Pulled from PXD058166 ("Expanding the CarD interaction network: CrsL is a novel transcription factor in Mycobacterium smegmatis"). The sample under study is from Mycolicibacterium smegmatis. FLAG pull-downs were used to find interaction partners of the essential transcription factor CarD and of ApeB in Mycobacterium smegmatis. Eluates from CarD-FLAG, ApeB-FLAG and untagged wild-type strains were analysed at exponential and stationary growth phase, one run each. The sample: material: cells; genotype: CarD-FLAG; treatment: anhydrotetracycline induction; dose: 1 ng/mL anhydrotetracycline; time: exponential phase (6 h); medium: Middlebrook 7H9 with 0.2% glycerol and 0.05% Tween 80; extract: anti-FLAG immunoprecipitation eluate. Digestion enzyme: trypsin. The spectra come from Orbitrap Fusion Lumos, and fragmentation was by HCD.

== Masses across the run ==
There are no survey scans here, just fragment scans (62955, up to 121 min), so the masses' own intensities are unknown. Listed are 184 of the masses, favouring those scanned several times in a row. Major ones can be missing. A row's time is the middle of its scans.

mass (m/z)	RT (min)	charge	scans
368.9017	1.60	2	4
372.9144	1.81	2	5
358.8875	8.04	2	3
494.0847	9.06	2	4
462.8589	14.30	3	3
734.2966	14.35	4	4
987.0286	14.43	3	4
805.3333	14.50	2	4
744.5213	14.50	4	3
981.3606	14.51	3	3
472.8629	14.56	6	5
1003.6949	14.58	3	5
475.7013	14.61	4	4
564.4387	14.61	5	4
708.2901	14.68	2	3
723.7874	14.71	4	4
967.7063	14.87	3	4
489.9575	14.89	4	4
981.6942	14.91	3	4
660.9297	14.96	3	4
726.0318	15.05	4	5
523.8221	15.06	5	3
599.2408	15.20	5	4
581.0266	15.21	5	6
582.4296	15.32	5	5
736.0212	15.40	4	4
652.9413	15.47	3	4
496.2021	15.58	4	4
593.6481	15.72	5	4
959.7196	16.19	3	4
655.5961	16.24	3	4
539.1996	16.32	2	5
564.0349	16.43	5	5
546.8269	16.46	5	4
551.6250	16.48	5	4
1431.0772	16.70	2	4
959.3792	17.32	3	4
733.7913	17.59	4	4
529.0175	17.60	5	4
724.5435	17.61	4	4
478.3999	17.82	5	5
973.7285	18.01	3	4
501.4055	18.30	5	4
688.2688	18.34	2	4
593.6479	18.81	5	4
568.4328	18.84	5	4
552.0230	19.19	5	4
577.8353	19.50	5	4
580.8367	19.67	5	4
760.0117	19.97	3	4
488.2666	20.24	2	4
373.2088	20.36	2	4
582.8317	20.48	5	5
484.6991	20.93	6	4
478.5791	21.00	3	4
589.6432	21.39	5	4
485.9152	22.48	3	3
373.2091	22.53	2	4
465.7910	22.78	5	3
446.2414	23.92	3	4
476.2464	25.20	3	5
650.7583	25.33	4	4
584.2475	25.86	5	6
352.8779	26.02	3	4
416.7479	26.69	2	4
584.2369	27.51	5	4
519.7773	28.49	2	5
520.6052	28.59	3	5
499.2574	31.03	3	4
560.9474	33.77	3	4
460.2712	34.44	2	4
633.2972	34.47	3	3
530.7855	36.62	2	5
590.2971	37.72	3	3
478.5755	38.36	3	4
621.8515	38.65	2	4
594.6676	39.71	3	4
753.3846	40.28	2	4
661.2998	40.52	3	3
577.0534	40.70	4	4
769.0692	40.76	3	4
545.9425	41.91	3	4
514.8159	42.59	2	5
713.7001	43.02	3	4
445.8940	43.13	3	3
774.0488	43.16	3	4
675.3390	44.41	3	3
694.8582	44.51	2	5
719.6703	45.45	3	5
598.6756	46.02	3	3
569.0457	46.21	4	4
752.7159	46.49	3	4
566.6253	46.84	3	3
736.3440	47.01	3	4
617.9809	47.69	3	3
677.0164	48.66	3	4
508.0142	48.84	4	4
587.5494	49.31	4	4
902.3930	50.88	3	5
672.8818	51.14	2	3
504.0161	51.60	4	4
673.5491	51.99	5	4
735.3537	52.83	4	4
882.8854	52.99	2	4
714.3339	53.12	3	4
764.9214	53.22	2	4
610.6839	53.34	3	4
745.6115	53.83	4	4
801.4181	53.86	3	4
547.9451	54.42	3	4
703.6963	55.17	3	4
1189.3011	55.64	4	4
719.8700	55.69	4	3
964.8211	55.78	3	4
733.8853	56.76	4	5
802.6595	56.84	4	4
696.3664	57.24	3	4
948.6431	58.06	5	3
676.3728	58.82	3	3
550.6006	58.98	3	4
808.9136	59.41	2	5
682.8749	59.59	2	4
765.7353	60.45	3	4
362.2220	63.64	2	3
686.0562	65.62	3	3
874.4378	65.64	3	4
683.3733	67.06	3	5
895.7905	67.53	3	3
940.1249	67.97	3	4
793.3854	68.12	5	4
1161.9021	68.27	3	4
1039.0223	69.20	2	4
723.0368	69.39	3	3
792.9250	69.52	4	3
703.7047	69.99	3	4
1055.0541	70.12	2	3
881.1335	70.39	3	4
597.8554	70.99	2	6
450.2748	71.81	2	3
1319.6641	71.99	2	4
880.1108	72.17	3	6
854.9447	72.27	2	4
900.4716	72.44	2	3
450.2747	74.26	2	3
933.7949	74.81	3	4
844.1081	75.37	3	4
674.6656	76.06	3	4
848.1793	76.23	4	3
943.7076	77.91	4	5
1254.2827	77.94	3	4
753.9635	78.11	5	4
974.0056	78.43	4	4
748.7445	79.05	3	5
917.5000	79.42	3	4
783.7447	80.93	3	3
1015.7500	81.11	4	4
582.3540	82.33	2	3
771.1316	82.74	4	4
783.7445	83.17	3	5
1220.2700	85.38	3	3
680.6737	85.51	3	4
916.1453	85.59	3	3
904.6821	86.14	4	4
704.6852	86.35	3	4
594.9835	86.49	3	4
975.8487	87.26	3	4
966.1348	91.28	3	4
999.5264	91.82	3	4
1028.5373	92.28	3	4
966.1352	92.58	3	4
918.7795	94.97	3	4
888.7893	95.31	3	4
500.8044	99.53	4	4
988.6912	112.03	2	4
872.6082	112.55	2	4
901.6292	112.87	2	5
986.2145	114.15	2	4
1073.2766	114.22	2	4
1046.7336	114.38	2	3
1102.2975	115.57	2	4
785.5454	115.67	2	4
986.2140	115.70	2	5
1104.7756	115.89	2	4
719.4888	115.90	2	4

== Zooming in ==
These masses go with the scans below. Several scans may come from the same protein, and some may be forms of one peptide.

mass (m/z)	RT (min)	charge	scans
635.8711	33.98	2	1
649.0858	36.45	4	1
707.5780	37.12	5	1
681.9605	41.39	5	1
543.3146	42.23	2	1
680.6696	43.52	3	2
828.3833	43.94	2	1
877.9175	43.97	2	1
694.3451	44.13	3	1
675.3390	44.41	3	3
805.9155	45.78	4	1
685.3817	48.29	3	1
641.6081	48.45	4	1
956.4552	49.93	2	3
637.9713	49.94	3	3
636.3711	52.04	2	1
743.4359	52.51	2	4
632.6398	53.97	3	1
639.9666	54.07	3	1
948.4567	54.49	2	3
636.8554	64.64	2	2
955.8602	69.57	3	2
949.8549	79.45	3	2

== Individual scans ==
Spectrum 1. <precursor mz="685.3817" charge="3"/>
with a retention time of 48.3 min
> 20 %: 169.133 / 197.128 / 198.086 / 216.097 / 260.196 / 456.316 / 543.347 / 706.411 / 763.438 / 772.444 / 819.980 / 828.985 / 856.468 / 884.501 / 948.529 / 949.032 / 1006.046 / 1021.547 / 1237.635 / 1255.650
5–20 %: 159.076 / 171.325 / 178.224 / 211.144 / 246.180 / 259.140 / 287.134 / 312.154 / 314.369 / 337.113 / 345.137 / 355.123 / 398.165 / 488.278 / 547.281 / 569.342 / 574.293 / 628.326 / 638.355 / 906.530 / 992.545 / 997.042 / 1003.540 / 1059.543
Identified fragments: 159.076 b2+ | 169.133 internal PV-CO | 197.128 internal PV | 198.086 b3-H2O+ | 211.144 internal IP | 216.097 b3+ | 259.140 a4+ | 260.196 y2+ | 287.134 b4+ | 312.154 internal PVD | 398.165 b5+ | 456.316 y4+ | 543.347 y5+ | 706.411 y6+ | 763.438 y14-H2O++ | 772.444 y14++ | 819.980 y15-H2O++ | 828.985 y15++ | 884.501 y16++ | 906.530 y8+ | 948.529 y18++ | 949.032 y18++ 13C | 1003.540 y9-H2O+ | 1021.547 y9+
Peptide call: ASGAE[-18.0106]IGRIPVDSIYSPVLK, 75%; else ASGAEIGRIPVD[-18.0106]SIYSPVLK, 10%; else none of these, 15%
These differ only in where the modification sits.
From: DNA-directed RNA polymerase subunit alpha (rpoA, A0QSL8)

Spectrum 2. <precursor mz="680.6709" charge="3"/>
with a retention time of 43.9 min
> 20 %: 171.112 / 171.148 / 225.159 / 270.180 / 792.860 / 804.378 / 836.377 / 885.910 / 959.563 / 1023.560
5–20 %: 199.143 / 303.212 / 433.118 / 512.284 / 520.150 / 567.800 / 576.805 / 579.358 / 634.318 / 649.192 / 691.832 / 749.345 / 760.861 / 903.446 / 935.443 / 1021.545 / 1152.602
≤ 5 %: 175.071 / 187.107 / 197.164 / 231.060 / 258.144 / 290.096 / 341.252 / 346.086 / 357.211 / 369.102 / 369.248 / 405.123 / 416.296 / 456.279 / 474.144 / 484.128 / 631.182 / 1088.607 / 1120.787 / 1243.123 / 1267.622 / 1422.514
Identified fragments: 171.112 b2+ | 171.148 internal VV-CO | 175.071 internal SS | 187.107 internal VS | 199.143 internal VV | 231.060 internal DD | 270.180 b3+ | 290.096 internal SSD | 303.212 y2+ | 341.252 a4+ | 346.086 internal DDD | 369.248 b4+ | 405.123 internal SSDD | 416.296 y3+ | 433.118 internal SDDD | 456.279 b5+ | 512.284 y8++ | 567.800 y9-H2O++ | 576.805 y9++ | 579.358 y4+ | 634.318 y10++ | 691.832 y11++ | 749.345 y12++ | 760.861 y13-CH4SO++ | 792.860 y13++ | 804.378 y14-CH4SO++ | 836.377 y14++ | 885.910 y15++ | 903.446 y16-CH4SO++ | 935.443 y16++ | 959.563 y8-CH4SO+ | 1023.560 y8+ | 1088.607 y9-CH4SO+ | 1152.602 y9+ | 1267.622 y10+
Peptide call: GLVVSSDDDEPVTM[+15.9949]YLRK, 99%
From: DNA-directed RNA polymerase subunit alpha (rpoA, A0QSL8)

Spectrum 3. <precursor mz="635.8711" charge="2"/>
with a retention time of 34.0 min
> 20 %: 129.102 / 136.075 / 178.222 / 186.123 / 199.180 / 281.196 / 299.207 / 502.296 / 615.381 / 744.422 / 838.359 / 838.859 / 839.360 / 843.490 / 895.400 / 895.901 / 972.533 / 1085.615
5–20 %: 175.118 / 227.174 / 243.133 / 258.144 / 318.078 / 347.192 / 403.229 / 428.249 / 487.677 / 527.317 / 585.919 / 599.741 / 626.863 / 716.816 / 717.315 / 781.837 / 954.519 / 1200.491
Identified fragments: 175.118 y1+ | 186.123 b2+ | 243.133 internal LE | 281.196 b3-H2O+ | 299.207 b3+ | 403.229 y3+ | 428.249 b4+ | 502.296 y4+ | 527.317 b5+ | 615.381 y5+ | 626.863 parent-H2O++ | 744.422 y6+ | 843.490 y7+ | 954.519 y8-H2O+ | 972.533 y8+ | 1085.615 y9+
Peptide call: GKLEVELVVER, 99%
From: DNA-directed RNA polymerase subunit alpha (rpoA, A0QSL8)

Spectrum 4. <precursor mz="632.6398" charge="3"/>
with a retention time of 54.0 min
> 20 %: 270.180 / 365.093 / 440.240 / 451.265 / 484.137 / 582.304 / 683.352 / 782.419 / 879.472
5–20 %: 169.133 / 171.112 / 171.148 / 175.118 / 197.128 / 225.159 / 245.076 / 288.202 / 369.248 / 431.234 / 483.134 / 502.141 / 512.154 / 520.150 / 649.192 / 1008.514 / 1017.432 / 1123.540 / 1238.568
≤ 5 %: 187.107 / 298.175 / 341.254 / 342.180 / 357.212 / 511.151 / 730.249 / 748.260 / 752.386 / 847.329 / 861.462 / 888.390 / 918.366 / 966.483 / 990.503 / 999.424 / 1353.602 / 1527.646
Compared with scan 2, the neutral mass is about 144.09 Da lighter. Recurring here: scan 2's b2+, b3+ and b4+. Shifted by that mass, divided by the ion's charge: scan 2's y8+ to 879.472 (y7+ here), y8++ to 440.240 (y7++ here), y9+ to 1008.514 (y8+ here), y10+ to 1123.540 (y9+ here).
Identified fragments: 169.133 internal PV-CO | 171.112 b2+ | 175.118 y1+ | 187.107 internal VS | 197.128 internal PV | 245.076 internal DE | 270.180 b3+ | 288.202 y2+ | 298.175 internal PVT | 341.254 a4+ | 342.180 y5++ | 369.248 b4+ | 431.234 y7-H2O++ | 440.240 y7++ | 451.265 y3+ | 582.304 y4+ | 683.352 y5+ | 782.419 y6+ | 861.462 y7-H2O+ | 879.472 y7+ | 888.390 b9+ | 990.503 y8-H2O+ | 999.424 b10-H2O+ | 1008.514 y8+ | 1017.432 b10+ | 1123.540 y9+ | 1238.568 y10+ | 1353.602 y11+ | 1527.646 y13+
Peptide call: GLVVSSDDDEPVTMYLR, 99%
From: DNA-directed RNA polymerase subunit alpha (rpoA, A0QSL8)

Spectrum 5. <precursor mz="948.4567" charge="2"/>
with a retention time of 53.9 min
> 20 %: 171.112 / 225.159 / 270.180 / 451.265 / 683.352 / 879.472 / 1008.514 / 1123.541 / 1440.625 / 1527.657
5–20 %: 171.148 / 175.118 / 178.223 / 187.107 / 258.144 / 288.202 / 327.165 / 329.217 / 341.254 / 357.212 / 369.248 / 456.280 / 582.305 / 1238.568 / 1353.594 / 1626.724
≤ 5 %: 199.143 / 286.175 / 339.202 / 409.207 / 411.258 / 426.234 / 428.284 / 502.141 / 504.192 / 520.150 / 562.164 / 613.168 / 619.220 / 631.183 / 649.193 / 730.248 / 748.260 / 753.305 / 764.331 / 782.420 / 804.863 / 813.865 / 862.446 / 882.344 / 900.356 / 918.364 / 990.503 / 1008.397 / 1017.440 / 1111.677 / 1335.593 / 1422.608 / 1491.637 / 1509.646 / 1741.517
Same neutral mass as scan 4, in a different charge state and at about the same time. The peaks in common include that scan's y5+, y6+, y7+, y8+, y9+, y10+, y11+ and y13+.
Identified fragments: 171.112 b2+ | 171.148 internal VV-CO | 175.118 y1+ | 187.107 internal VS | 199.143 internal VV | 270.180 b3+ | 286.175 internal VVS | 288.202 y2+ | 341.254 a4+ | 369.248 b4+ | 428.284 a5+ | 451.265 y3+ | 456.280 b5+ | 582.305 y4+ | 683.352 y5+ | 764.331 y13++ | 782.420 y6+ | 804.863 y14-H2O++ | 813.865 y14++ | 862.446 y7-NH3+ | 879.472 y7+ | 990.503 y8-H2O+ | 1008.514 y8+ | 1017.440 b10+ | 1123.541 y9+ | 1238.568 y10+ | 1335.593 y11-H2O+ | 1353.594 y11+ | 1422.608 y12-H2O+ | 1440.625 y12+ | 1509.646 y13-H2O+ | 1527.657 y13+ | 1626.724 y14+
Peptide call: GLVVSSDDDEPVTMYLR, 99%
From: DNA-directed RNA polymerase subunit alpha (rpoA, A0QSL8)

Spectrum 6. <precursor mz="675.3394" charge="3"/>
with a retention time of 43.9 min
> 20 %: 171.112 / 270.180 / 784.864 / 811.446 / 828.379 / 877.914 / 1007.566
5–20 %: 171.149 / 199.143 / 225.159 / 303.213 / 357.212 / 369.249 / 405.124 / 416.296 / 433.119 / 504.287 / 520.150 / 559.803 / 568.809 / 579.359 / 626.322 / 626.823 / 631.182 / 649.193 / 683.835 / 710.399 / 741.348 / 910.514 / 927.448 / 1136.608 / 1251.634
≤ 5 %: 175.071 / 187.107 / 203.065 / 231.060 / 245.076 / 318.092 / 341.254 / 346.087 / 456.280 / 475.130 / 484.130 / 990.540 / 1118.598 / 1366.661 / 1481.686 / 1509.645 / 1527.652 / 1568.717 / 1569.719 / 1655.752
Against scan 2, this peptide measures about 15.99 Da lighter. The peaks in common include that scan's b2+, b3+, b4+, b5+, y2+, y3+ and y4+. Shifted by that mass, divided by the ion's charge: scan 2's y8+ to 1007.566, y8++ to 504.287, y9+ to 1136.608, y9++ to 568.809, y10+ to 1251.634.
Identified fragments: 171.112 b2+ | 171.149 internal VV-CO | 175.071 internal SS | 187.107 internal VS | 199.143 internal VV | 203.065 internal SD | 231.060 internal DD | 245.076 internal DE | 270.180 b3+ | 303.213 y2+ | 318.092 internal SDD | 341.254 a4+ | 346.087 internal DDD | 369.249 b4+ | 405.124 internal SSDD | 416.296 y3+ | 433.119 internal SDDD | 456.280 b5+ | 475.130 internal DDDE | 504.287 y8++ | 559.803 y9-H2O++ | 568.809 y9++ | 579.359 y4+ | 626.322 y10++ | 626.823 y10++ 13C | 683.835 y11++ | 710.399 y5+ | 741.348 y12++ | 784.864 y13++ | 811.446 y6+ | 828.379 y14++ | 877.914 y15++ | 910.514 y7+ | 927.448 y16++ | 990.540 y8-NH3+ | 1007.566 y8+ | 1118.598 y9-H2O+ | 1136.608 y9+ | 1251.634 y10+ | 1366.661 y11+ | 1481.686 y12+ | 1568.717 y13+ | 1569.719 y13+ 13C | 1655.752 y14+
Peptide call: GLVVSSDDDEPVTMYLRK, 99%
From: DNA-directed RNA polymerase subunit alpha (rpoA, A0QSL8)

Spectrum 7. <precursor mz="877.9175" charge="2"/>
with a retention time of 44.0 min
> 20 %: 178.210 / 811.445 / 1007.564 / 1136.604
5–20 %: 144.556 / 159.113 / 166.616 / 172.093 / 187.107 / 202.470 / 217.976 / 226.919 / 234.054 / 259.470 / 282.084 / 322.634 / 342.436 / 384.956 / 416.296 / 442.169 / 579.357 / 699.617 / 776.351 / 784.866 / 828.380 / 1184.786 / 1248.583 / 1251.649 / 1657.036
Compared with scan 6, this peptide measures about 269.18 Da lighter. Shared peaks include that scan's y3+, y4+, y6+, y8+, y9+, y13++ and y14++. Shifted by that mass: scan 6's b5+ to 187.107 (b2+ here).
Identified fragments: 159.113 a2+ | 187.107 b2+ | 416.296 y3+ | 579.357 y4+ | 776.351 y13-NH3++ | 784.866 y13++ | 811.445 y6+ | 828.380 y14++ | 1007.564 y8+ | 1136.604 y9+
Peptide call: VSSDDDEPVTMYLRK, 99%
From: DNA-directed RNA polymerase subunit alpha (rpoA, A0QSL8)

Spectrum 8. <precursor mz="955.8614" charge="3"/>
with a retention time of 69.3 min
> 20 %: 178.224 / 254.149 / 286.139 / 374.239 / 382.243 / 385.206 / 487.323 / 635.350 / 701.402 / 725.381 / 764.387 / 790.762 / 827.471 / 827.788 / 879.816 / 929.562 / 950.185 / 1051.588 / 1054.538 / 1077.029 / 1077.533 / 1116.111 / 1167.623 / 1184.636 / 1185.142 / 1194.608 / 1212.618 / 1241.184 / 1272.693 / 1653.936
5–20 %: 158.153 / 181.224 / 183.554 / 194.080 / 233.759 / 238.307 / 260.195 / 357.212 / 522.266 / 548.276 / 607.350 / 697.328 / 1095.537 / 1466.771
Identified fragments: 254.149 internal VPG | 260.195 y2+ | 286.139 b3+ | 357.212 y3-NH3+ | 374.239 y3+ | 382.243 internal PGVK | 385.206 b4+ | 487.323 y4+ | 548.276 b10-H2O++ | 607.350 a6+ | 635.350 b6+ | 764.387 b7+ | 827.471 y15++ | 879.816 y24+++ | 929.562 y8+ | 950.185 parent-NH3+++ | 1051.588 y19++ | 1077.029 b20++ | 1077.533 b20++ 13C | 1095.537 b10-H2O+ | 1116.111 y20++ | 1184.636 y21++ | 1185.142 y21++ 13C | 1194.608 b11-H2O+ | 1212.618 b11+ | 1241.184 y22++ | 1272.693 y11+ | 1653.936 y15+
Peptide call: IDGVLHEFTTVPGVKEDVTDIILNLK, 90%
From: DNA-directed RNA polymerase subunit alpha (rpoA, A0QSL8)

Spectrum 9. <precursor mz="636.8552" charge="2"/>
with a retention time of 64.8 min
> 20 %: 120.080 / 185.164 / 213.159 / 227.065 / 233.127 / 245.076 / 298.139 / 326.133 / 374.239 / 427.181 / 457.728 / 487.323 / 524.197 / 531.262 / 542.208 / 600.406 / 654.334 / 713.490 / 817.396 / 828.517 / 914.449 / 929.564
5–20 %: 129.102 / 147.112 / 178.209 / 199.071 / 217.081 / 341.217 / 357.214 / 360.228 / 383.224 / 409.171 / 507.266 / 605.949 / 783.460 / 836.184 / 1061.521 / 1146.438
Compared with scan 8, this peptide measures about 1592.87 Da lighter. Shared peaks include scan 8's y3+, y4+ and y8+.
Identified fragments: 129.102 y1-H2O+ | 147.112 y1+ | 217.081 a2+ | 227.065 b2-H2O+ | 245.076 b2+ | 326.133 b3-H2O+ | 341.217 internal ILN | 357.214 y3-NH3+ | 374.239 y3+ | 427.181 b4-H2O+ | 487.323 y4+ | 542.208 b5-H2O+ | 600.406 y5+ | 713.490 y6+ | 828.517 y7+ | 929.564 y8+
Peptide call: EDVTDIILNLK, 99%
From: DNA-directed RNA polymerase subunit alpha (rpoA, A0QSL8)

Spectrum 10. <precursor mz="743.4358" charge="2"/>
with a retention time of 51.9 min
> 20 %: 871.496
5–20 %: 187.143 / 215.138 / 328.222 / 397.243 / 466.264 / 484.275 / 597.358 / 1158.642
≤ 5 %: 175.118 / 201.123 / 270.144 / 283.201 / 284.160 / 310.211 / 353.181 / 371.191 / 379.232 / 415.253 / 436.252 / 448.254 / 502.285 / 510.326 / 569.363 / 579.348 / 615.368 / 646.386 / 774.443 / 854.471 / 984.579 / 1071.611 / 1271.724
Identified fragments: 175.118 y1+ | 187.143 a2+ | 201.123 internal LS | 215.138 b2+ | 310.211 b3-H2O+ | 328.222 b3+ | 397.243 b4-H2O+ | 415.253 b4+ | 436.252 y9++ | 484.275 b5-H2O+ | 502.285 b5+ | 597.358 b6-H2O+ | 615.368 b6+ | 646.386 y6+ | 774.443 y8+ | 854.471 y9-NH3+ | 871.496 y9+ | 984.579 y10+ | 1071.611 y11+ | 1158.642 y12+ | 1271.724 y13+
Peptide call: TLLSSIPGAAVTSIR, 99%
From: DNA-directed RNA polymerase subunit alpha (rpoA, A0QSL8)

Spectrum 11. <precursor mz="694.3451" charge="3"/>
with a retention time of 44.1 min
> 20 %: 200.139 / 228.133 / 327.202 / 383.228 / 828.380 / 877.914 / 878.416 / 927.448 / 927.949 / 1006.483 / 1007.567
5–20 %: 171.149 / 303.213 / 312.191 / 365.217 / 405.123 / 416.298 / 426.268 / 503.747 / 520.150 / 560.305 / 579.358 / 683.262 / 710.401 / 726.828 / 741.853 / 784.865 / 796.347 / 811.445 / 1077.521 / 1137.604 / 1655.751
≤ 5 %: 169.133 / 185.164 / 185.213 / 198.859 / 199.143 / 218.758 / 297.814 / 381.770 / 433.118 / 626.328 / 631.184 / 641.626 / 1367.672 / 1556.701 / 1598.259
Compared with scan 6, this peptide measures about 57.02 Da heavier. The peaks in common include scan 6's y5+, y6+, y8+, y13++, y14+, y14++, y15++ and y16++. Shifted by that mass: that scan's b2+ to 228.133, b3+ to 327.202, b4+ to 426.268.
Identified fragments: 171.149 internal VV-CO | 199.143 internal VV | 200.139 a2+ | 228.133 b2+ | 303.213 y2+ | 327.202 b3+ | 405.123 internal SSDD | 416.298 y3+ | 426.268 b4+ | 433.118 internal SDDD | 579.358 y4+ | 710.401 y5+ | 784.865 y13++ | 811.445 y6+ | 828.380 y14++ | 877.914 y15++ | 878.416 y15++ 13C | 927.448 y16++ | 927.949 y16++ 13C | 1007.567 y8+ | 1655.751 y14+
Peptide call: [+57.0215]-GLVVSSDDDEPVTMYLRK, 70%; else none of these, 30%
From: DNA-directed RNA polymerase subunit alpha (rpoA, A0QSL8), if the peptide is right

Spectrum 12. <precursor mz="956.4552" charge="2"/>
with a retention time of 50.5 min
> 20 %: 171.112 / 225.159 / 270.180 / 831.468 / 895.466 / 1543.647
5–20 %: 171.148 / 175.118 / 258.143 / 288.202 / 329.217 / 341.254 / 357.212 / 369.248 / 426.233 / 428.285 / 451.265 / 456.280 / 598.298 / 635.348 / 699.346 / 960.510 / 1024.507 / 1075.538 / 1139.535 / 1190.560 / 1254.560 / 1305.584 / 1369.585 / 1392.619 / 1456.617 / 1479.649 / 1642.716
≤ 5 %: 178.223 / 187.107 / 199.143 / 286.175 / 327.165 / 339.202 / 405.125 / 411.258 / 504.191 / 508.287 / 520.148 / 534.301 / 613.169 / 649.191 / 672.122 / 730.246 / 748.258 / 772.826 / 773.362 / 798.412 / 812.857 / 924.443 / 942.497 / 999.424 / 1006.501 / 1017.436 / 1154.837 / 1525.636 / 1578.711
Compared with scan 5, this peptide measures about 16.00 Da heavier. Recurring here: that scan's b2+, b3+, b4+, b5+, b10+, y1+, y2+ and y3+. Shifted by that mass: that scan's y4+ to 598.298, y5+ to 699.346, y6+ to 798.412, y7+ to 895.466, y8+ to 1024.507.
Identified fragments: 171.112 b2+ | 171.148 internal VV-CO | 175.118 y1+ | 187.107 internal VS | 199.143 internal VV | 270.180 b3+ | 286.175 internal VVS | 288.202 y2+ | 341.254 a4+ | 369.248 b4+ | 405.125 internal SSDD | 428.285 a5+ | 451.265 y3+ | 456.280 b5+ | 534.301 y4-CH4SO+ | 598.298 y4+ | 635.348 y5-CH4SO+ | 699.346 y5+ | 773.362 b8+ | 798.412 y6+ | 812.857 y14-H2O++ | 831.468 y7-CH4SO+ | 895.466 y7+ | 960.510 y8-CH4SO+ | 999.424 b10-H2O+ | 1006.501 y8-H2O+ | 1017.436 b10+ | 1024.507 y8+ | 1075.538 y9-CH4SO+ | 1139.535 y9+ | 1190.560 y10-CH4SO+ | 1254.560 y10+ | 1305.584 y11-CH4SO+ | 1369.585 y11+ | 1392.619 y12-CH4SO+ | 1456.617 y12+ | 1479.649 y13-CH4SO+ | 1525.636 y13-H2O+ | 1543.647 y13+ | 1578.711 y14-CH4SO+ | 1642.716 y14+
Peptide call: GLVVSSDDDEPVTM[+15.9949]YLR, 99%
From: DNA-directed RNA polymerase subunit alpha (rpoA, A0QSL8)

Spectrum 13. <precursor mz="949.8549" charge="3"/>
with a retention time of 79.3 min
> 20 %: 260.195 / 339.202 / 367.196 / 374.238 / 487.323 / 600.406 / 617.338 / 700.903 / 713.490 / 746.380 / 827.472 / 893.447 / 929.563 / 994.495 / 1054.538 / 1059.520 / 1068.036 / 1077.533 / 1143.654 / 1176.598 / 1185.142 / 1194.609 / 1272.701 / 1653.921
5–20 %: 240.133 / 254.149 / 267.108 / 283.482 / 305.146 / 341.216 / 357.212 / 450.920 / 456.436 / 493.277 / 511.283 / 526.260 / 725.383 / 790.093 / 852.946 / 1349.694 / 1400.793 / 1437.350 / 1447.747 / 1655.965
Against scan 8, the neutral mass is about 18.02 Da lighter. The peaks in common include scan 8's y2+, y3+, y4+, y8+, y11+, y15+ and y15++. Moved by the same mass, divided by the ion's charge: that scan's b4+ to 367.196, b6+ to 617.338, b7+ to 746.380, b11+ to 1194.609, b20++ to 1068.036.
Identified fragments: 240.133 a3+ | 254.149 internal VPG | 260.195 y2+ | 267.108 internal HE | 339.202 a4+ | 341.216 internal ILN | 357.212 y3-NH3+ | 367.196 b4+ | 374.238 y3+ | 487.323 y4+ | 511.283 internal PGVKE | 600.406 y5+ | 617.338 b6+ | 700.903 y12++ | 713.490 y6+ | 746.380 b7+ | 827.472 y15++ | 852.946 b16++ | 893.447 b8+ | 929.563 y8+ | 994.495 b9+ | 1059.520 b20-NH3++ | 1068.036 b20++ | 1077.533 b10-H2O+ | 1143.654 y10+ | 1176.598 b11-H2O+ | 1194.609 b11+ | 1272.701 y11+ | 1400.793 y12+ | 1447.747 b14+ | 1653.921 y15+
Peptide call: ID[-18.0106]GVLHEFTTVPGVKEDVTDIILNLK, 85%; else none of these, 15%
From: DNA-directed RNA polymerase subunit alpha (rpoA, A0QSL8)

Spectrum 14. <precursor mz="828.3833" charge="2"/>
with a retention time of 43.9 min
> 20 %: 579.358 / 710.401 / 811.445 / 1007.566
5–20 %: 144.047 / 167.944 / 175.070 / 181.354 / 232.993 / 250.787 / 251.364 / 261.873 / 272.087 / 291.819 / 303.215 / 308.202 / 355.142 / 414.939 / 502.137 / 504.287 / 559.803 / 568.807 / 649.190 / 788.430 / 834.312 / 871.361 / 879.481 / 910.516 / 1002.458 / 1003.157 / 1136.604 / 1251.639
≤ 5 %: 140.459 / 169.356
Relative to scan 7, the neutral mass is about 99.07 Da lighter. Shared peaks include scan 7's y4+, y6+, y8+ and y9+.
Identified fragments: 175.070 b2+ | 272.087 b3-H2O+ | 303.215 y2+ | 502.137 b5-H2O+ | 504.287 y8++ | 559.803 y9-H2O++ | 568.807 y9++ | 579.358 y4+ | 649.190 b6+ | 710.401 y5+ | 811.445 y6+ | 910.516 y7+ | 1007.566 y8+ | 1136.604 y9+ | 1251.639 y10+
Peptide call: SSDDDEPVTMYLRK, 99%
From: DNA-directed RNA polymerase subunit alpha (rpoA, A0QSL8)

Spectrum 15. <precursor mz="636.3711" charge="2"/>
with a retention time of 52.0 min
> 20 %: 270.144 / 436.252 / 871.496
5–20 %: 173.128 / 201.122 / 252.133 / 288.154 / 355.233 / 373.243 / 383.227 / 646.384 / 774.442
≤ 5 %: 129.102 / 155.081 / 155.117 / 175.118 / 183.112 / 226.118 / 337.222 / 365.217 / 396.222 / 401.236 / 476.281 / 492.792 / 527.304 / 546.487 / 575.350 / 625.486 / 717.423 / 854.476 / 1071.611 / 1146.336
Compared with scan 10, this peptide measures about 214.13 Da lighter. Recurring here: scan 10's y1+, y6+, y8+, y9+, y9++ and y11+. Shifted by that mass: that scan's b4+ to 201.122 (b2+ here), b5+ to 288.154 (b3+ here), b6+ to 401.236 (b4+ here).
Identified fragments: 155.081 internal PG | 173.128 a2+ | 175.118 y1+ | 183.112 b2-H2O+ | 201.122 b2+ | 226.118 internal PGA | 270.144 b3-H2O+ | 288.154 b3+ | 373.243 a4+ | 383.227 b4-H2O+ | 396.222 internal PGAAV | 401.236 b4+ | 436.252 y9++ | 476.281 y4+ | 492.792 y10++ | 527.304 y11-H2O++ | 575.350 y5+ | 646.384 y6+ | 717.423 y7+ | 774.442 y8+ | 854.476 y9-NH3+ | 871.496 y9+ | 1071.611 y11+
Peptide call: LSSIPGAAVTSIR, 99%
From: DNA-directed RNA polymerase subunit alpha (rpoA, A0QSL8)

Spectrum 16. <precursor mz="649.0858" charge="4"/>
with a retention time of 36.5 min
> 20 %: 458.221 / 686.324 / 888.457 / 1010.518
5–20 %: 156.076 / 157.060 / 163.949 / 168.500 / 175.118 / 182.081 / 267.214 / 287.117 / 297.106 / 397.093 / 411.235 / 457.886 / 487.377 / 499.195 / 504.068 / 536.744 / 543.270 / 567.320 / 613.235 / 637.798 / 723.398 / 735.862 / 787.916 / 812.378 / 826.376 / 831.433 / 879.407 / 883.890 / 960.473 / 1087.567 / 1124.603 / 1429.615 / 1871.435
Identified fragments: 156.076 y1+ | 287.117 y2+ | 411.235 b4+ | 457.886 y13+++ | 458.221 y13+++ 13C | 499.195 y4+ | 567.320 b6+ | 613.235 y5+ | 637.798 y12++ | 686.324 y13++ | 735.862 y14++ | 1010.518 b11+
Peptide call: KQGPGVVTAGDIVPPAGVTVHNPDMH, 90%
From: DNA-directed RNA polymerase subunit alpha (rpoA, A0QSL8)

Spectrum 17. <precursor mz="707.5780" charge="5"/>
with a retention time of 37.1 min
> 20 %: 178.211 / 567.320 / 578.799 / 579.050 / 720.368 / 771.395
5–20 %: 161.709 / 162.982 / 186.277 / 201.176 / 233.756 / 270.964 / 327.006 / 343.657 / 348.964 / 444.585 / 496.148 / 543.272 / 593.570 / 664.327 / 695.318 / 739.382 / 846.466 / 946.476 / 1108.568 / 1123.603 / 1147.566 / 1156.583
Relative to scan 16, the neutral mass is about 940.54 Da heavier. The peaks in common include scan 16's b6+. Moved by the same mass, divided by the ion's charge: that scan's y13++ to 1156.583 (y22++ here), y13+++ to 771.395 (y22+++ here).
Identified fragments: 567.320 b6+ | 720.368 y13++ | 771.395 y22+++ | 846.466 y8+ | 1123.603 b12+ | 1147.566 y22-H2O++ | 1156.583 y22++
Peptide call: KQGPGVVTAGDIVPPAGVTVHNPDMHIATLNDKGK, 60%; else none of these, 40%
From: DNA-directed RNA polymerase subunit alpha (rpoA, A0QSL8), if the peptide is right

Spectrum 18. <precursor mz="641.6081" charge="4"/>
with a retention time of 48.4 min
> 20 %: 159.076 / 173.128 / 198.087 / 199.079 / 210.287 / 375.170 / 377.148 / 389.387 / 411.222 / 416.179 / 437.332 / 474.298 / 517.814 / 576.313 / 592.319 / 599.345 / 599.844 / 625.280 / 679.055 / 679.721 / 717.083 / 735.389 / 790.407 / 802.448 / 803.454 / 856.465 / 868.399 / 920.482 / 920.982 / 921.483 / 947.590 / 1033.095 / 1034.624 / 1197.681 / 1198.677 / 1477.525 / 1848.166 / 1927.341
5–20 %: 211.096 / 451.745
Identified fragments: 159.076 b2+ | 198.087 b3-H2O+ | 411.222 y3+ | 416.179 b5+ | 474.298 y8++ | 517.814 y9++ | 599.345 y10++ | 599.844 y10++ 13C | 679.055 y18+++ | 802.448 y22+++ | 947.590 y8+ | 1034.624 y9+ | 1197.681 y10+ | 1198.677 y10+ 13C
Peptide call: ASGAEIGRIPVDSIYSPVLKVTYK, 90%
From: DNA-directed RNA polymerase subunit alpha (rpoA, A0QSL8)

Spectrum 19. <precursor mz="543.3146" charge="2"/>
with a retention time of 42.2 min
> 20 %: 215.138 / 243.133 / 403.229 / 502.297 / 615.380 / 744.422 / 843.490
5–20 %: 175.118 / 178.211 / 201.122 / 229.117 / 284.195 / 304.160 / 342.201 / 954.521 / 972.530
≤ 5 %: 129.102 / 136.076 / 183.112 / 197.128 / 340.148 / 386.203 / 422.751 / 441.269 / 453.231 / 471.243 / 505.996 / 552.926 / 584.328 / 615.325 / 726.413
Compared with scan 3, this peptide measures about 185.11 Da lighter. Shared peaks include scan 3's y1+, y3+, y4+, y5+, y6+, y7+ and y8+. Shifted by that mass: that scan's b4+ to 243.133 (b2+ here), b5+ to 342.201 (b3+ here).
Identified fragments: 175.118 y1+ | 201.122 internal EV-CO | 215.138 a2+ | 229.117 internal EV | 243.133 b2+ | 304.160 y2+ | 342.201 b3+ | 386.203 y3-NH3+ | 403.229 y3+ | 441.269 internal VELV | 453.231 b4-H2O+ | 471.243 b4+ | 502.297 y4+ | 584.328 b5+ | 615.380 y5+ | 726.413 y6-H2O+ | 744.422 y6+ | 843.490 y7+ | 954.521 y8-H2O+ | 972.530 y8+
Peptide call: LEVELVVER, 99%
From: DNA-directed RNA polymerase subunit alpha (rpoA, A0QSL8)

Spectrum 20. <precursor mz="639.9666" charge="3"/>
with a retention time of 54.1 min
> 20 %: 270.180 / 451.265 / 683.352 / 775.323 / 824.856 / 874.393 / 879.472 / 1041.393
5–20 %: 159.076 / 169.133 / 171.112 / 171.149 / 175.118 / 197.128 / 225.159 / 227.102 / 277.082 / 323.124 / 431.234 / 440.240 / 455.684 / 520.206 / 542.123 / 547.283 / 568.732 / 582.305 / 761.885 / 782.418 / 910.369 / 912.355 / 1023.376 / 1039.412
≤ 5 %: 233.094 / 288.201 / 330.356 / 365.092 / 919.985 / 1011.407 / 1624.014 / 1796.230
Compared with scan 5, this peptide measures about 21.98 Da heavier. Shared peaks include scan 5's b3+, y1+, y2+, y3+, y4+, y5+, y6+ and y7+. Shifted by that mass, divided by the ion's charge: that scan's b10+ to 1039.412, y13++ to 775.323, y14++ to 824.856.
Identified fragments: 169.133 internal PV-CO | 171.112 b2+ | 175.118 y1+ | 197.128 internal PV | 227.102 internal EP | 233.094 internal TM | 270.180 b3+ | 288.201 y2+ | 431.234 y7-H2O++ | 440.240 y7++ | 451.265 y3+ | 582.305 y4+ | 683.352 y5+ | 775.323 y13++ | 782.418 y6+ | 824.856 y14++ | 874.393 y15++ | 879.472 y7+ | 910.369 b9+ | 1039.412 b10+
Peptide call: GLVVSSDDDEPVTMYLR with a sodium ion in place of a proton (+21.982 Da); the site is not settled, 90%
From: DNA-directed RNA polymerase subunit alpha (rpoA, A0QSL8)

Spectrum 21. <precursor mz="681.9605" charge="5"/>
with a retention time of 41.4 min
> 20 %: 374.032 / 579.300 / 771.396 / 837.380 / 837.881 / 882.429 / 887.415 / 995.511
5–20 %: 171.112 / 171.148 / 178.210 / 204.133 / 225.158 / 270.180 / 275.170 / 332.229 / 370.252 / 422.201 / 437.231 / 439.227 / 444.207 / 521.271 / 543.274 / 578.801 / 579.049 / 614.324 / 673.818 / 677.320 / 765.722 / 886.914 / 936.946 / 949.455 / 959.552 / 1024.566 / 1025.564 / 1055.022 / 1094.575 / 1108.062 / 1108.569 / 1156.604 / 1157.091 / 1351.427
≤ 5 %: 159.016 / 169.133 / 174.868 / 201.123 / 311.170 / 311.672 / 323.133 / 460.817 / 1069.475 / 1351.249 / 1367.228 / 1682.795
Identified fragments: 204.133 y2+ | 311.170 internal GPGV | 323.133 b4-NH3+ | 332.229 y3+ | 422.201 b5-NH3+ | 439.227 b5+ | 444.207 internal TLND | 521.271 b6-NH3+ | 614.324 y11++ | 771.396 y22+++ | 882.429 b10+ | 959.552 y9+ | 995.511 b11+ | 1094.575 b12+ | 1108.062 y21++ | 1108.569 y21++ 13C
Peptide call: QGPGVVTAGDIVPPAGVTVHNPDMHIATLNDKGK, 90%
From: DNA-directed RNA polymerase subunit alpha (rpoA, A0QSL8)

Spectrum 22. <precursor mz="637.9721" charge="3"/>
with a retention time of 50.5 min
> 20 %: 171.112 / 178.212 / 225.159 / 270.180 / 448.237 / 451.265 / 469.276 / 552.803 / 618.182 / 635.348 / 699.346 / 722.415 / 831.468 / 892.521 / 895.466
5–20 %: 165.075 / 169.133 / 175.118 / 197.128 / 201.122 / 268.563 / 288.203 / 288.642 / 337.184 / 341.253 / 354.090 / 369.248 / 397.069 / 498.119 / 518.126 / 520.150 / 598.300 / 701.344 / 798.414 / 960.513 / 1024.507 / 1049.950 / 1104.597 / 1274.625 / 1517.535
The same neutral mass as scan 12, at another charge and at about the same time. Recurring here: scan 12's y1+, y2+, y3+, y4+, y5+, y6+, y7+ and y8+.
Identified fragments: 169.133 internal PV-CO | 171.112 b2+ | 175.118 y1+ | 197.128 internal PV | 201.122 internal VT | 270.180 b3+ | 288.203 y2+ | 341.253 a4+ | 369.248 b4+ | 448.237 y7++ | 451.265 y3+ | 598.300 y4+ | 635.348 y5-CH4SO+ | 699.346 y5+ | 798.414 y6+ | 831.468 y7-CH4SO+ | 895.466 y7+ | 960.513 y8-CH4SO+ | 1024.507 y8+
Peptide call: GLVVSSDDDEPVTM[+15.9949]YLR, 99%
From: DNA-directed RNA polymerase subunit alpha (rpoA, A0QSL8)

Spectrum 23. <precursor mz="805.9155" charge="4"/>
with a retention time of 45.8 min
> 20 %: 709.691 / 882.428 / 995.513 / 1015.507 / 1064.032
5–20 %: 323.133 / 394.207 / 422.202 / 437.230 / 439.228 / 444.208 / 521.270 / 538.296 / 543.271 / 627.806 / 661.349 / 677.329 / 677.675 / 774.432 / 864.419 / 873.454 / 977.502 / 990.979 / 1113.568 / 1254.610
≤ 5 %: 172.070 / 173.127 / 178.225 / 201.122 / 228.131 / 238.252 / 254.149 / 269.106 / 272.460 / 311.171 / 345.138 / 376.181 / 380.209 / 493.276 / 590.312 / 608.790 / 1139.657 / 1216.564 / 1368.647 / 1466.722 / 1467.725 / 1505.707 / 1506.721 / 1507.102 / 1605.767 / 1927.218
Compared with scan 21, the neutral mass is about 185.13 Da lighter. The peaks in common include scan 21's b5+, b10+ and b11+. Moved by the same mass, divided by the ion's charge: scan 21's y9+ to 774.432 (y7+ here), y21++ to 1015.507 (y19++ here), y22+++ to 709.691 (y20+++ here).
Identified fragments: 173.127 internal VT-CO | 201.122 internal VT | 228.131 internal LN | 254.149 internal PGV | 269.106 internal MH | 311.171 internal GPGV | 323.133 b4-NH3+ | 345.138 internal TAGD | 376.181 y3+ | 422.202 b5-NH3+ | 439.228 b5+ | 444.208 internal TLND | 521.270 b6-NH3+ | 538.296 b6+ | 590.312 y5+ | 627.806 y11++ | 661.349 y6+ | 709.691 y20+++ | 774.432 y7+ | 864.419 b10-H2O+ | 882.428 b10+ | 977.502 b11-H2O+ | 995.513 b11+ | 1015.507 y19++ | 1064.032 y20++ | 1113.568 y21++ | 1254.610 y11+ | 1368.647 y12+ | 1505.707 y13+ | 1506.721 y13+ 13C
Peptide call: QGPGVVTAGDIVPPAGVTVHNPDMHIATLNDK, 90%
From: DNA-directed RNA polymerase subunit alpha (rpoA, A0QSL8)

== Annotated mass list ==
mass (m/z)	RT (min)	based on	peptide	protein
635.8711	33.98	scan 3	GKLEVELVVER	rpoA
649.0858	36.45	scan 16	KQGPGVVTAGDIVPPAGVTVHNPDMH	rpoA
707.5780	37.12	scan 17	KQGPGVVTAGDIVPPAGVTVHNPDMHIATLNDKGK (uncertain)	rpoA, if the peptide is right
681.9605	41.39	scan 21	QGPGVVTAGDIVPPAGVTVHNPDMHIATLNDKGK	rpoA
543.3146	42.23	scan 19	LEVELVVER	rpoA
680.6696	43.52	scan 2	GLVVSSDDDEPVTM[+15.9949]YLRK	rpoA
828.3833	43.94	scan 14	SSDDDEPVTMYLRK	rpoA
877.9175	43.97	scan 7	VSSDDDEPVTMYLRK	rpoA
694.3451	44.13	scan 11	[+57.0215]-GLVVSSDDDEPVTMYLRK (uncertain)	rpoA, if the peptide is right
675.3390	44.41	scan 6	GLVVSSDDDEPVTMYLRK	rpoA
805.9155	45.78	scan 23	QGPGVVTAGDIVPPAGVTVHNPDMHIATLNDK	rpoA
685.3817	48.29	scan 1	ASGAE[-18.0106]IGRIPVDSIYSPVLK (site uncertain)	rpoA
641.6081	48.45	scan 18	ASGAEIGRIPVDSIYSPVLKVTYK	rpoA
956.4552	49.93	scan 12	GLVVSSDDDEPVTM[+15.9949]YLR	rpoA
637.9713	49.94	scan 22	GLVVSSDDDEPVTM[+15.9949]YLR	rpoA
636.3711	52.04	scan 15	LSSIPGAAVTSIR	rpoA
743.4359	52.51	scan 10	TLLSSIPGAAVTSIR	rpoA
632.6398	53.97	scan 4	GLVVSSDDDEPVTMYLR	rpoA
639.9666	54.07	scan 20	GLVVSSDDDEPVTMYLR with a sodium ion in place of a proton (+21.982 Da); the site is not settled	rpoA
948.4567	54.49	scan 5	GLVVSSDDDEPVTMYLR	rpoA
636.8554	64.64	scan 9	EDVTDIILNLK	rpoA
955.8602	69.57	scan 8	IDGVLHEFTTVPGVKEDVTDIILNLK	rpoA
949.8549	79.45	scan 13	ID[-18.0106]GVLHEFTTVPGVKEDVTDIILNLK	rpoA

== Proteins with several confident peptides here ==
- Scans 1, 2, 3, 4, 5, 6, 7, 8, 9, 10, 12, 13, 14, 15, 16, 18, 19, 20, 21, 22 and 23: 15 peptides of DNA-directed RNA polymerase subunit alpha (rpoA, A0QSL8). These scans cover residues 41-142 and 154-177 of its 350 residues. Scans 11 and 17 may belong here too.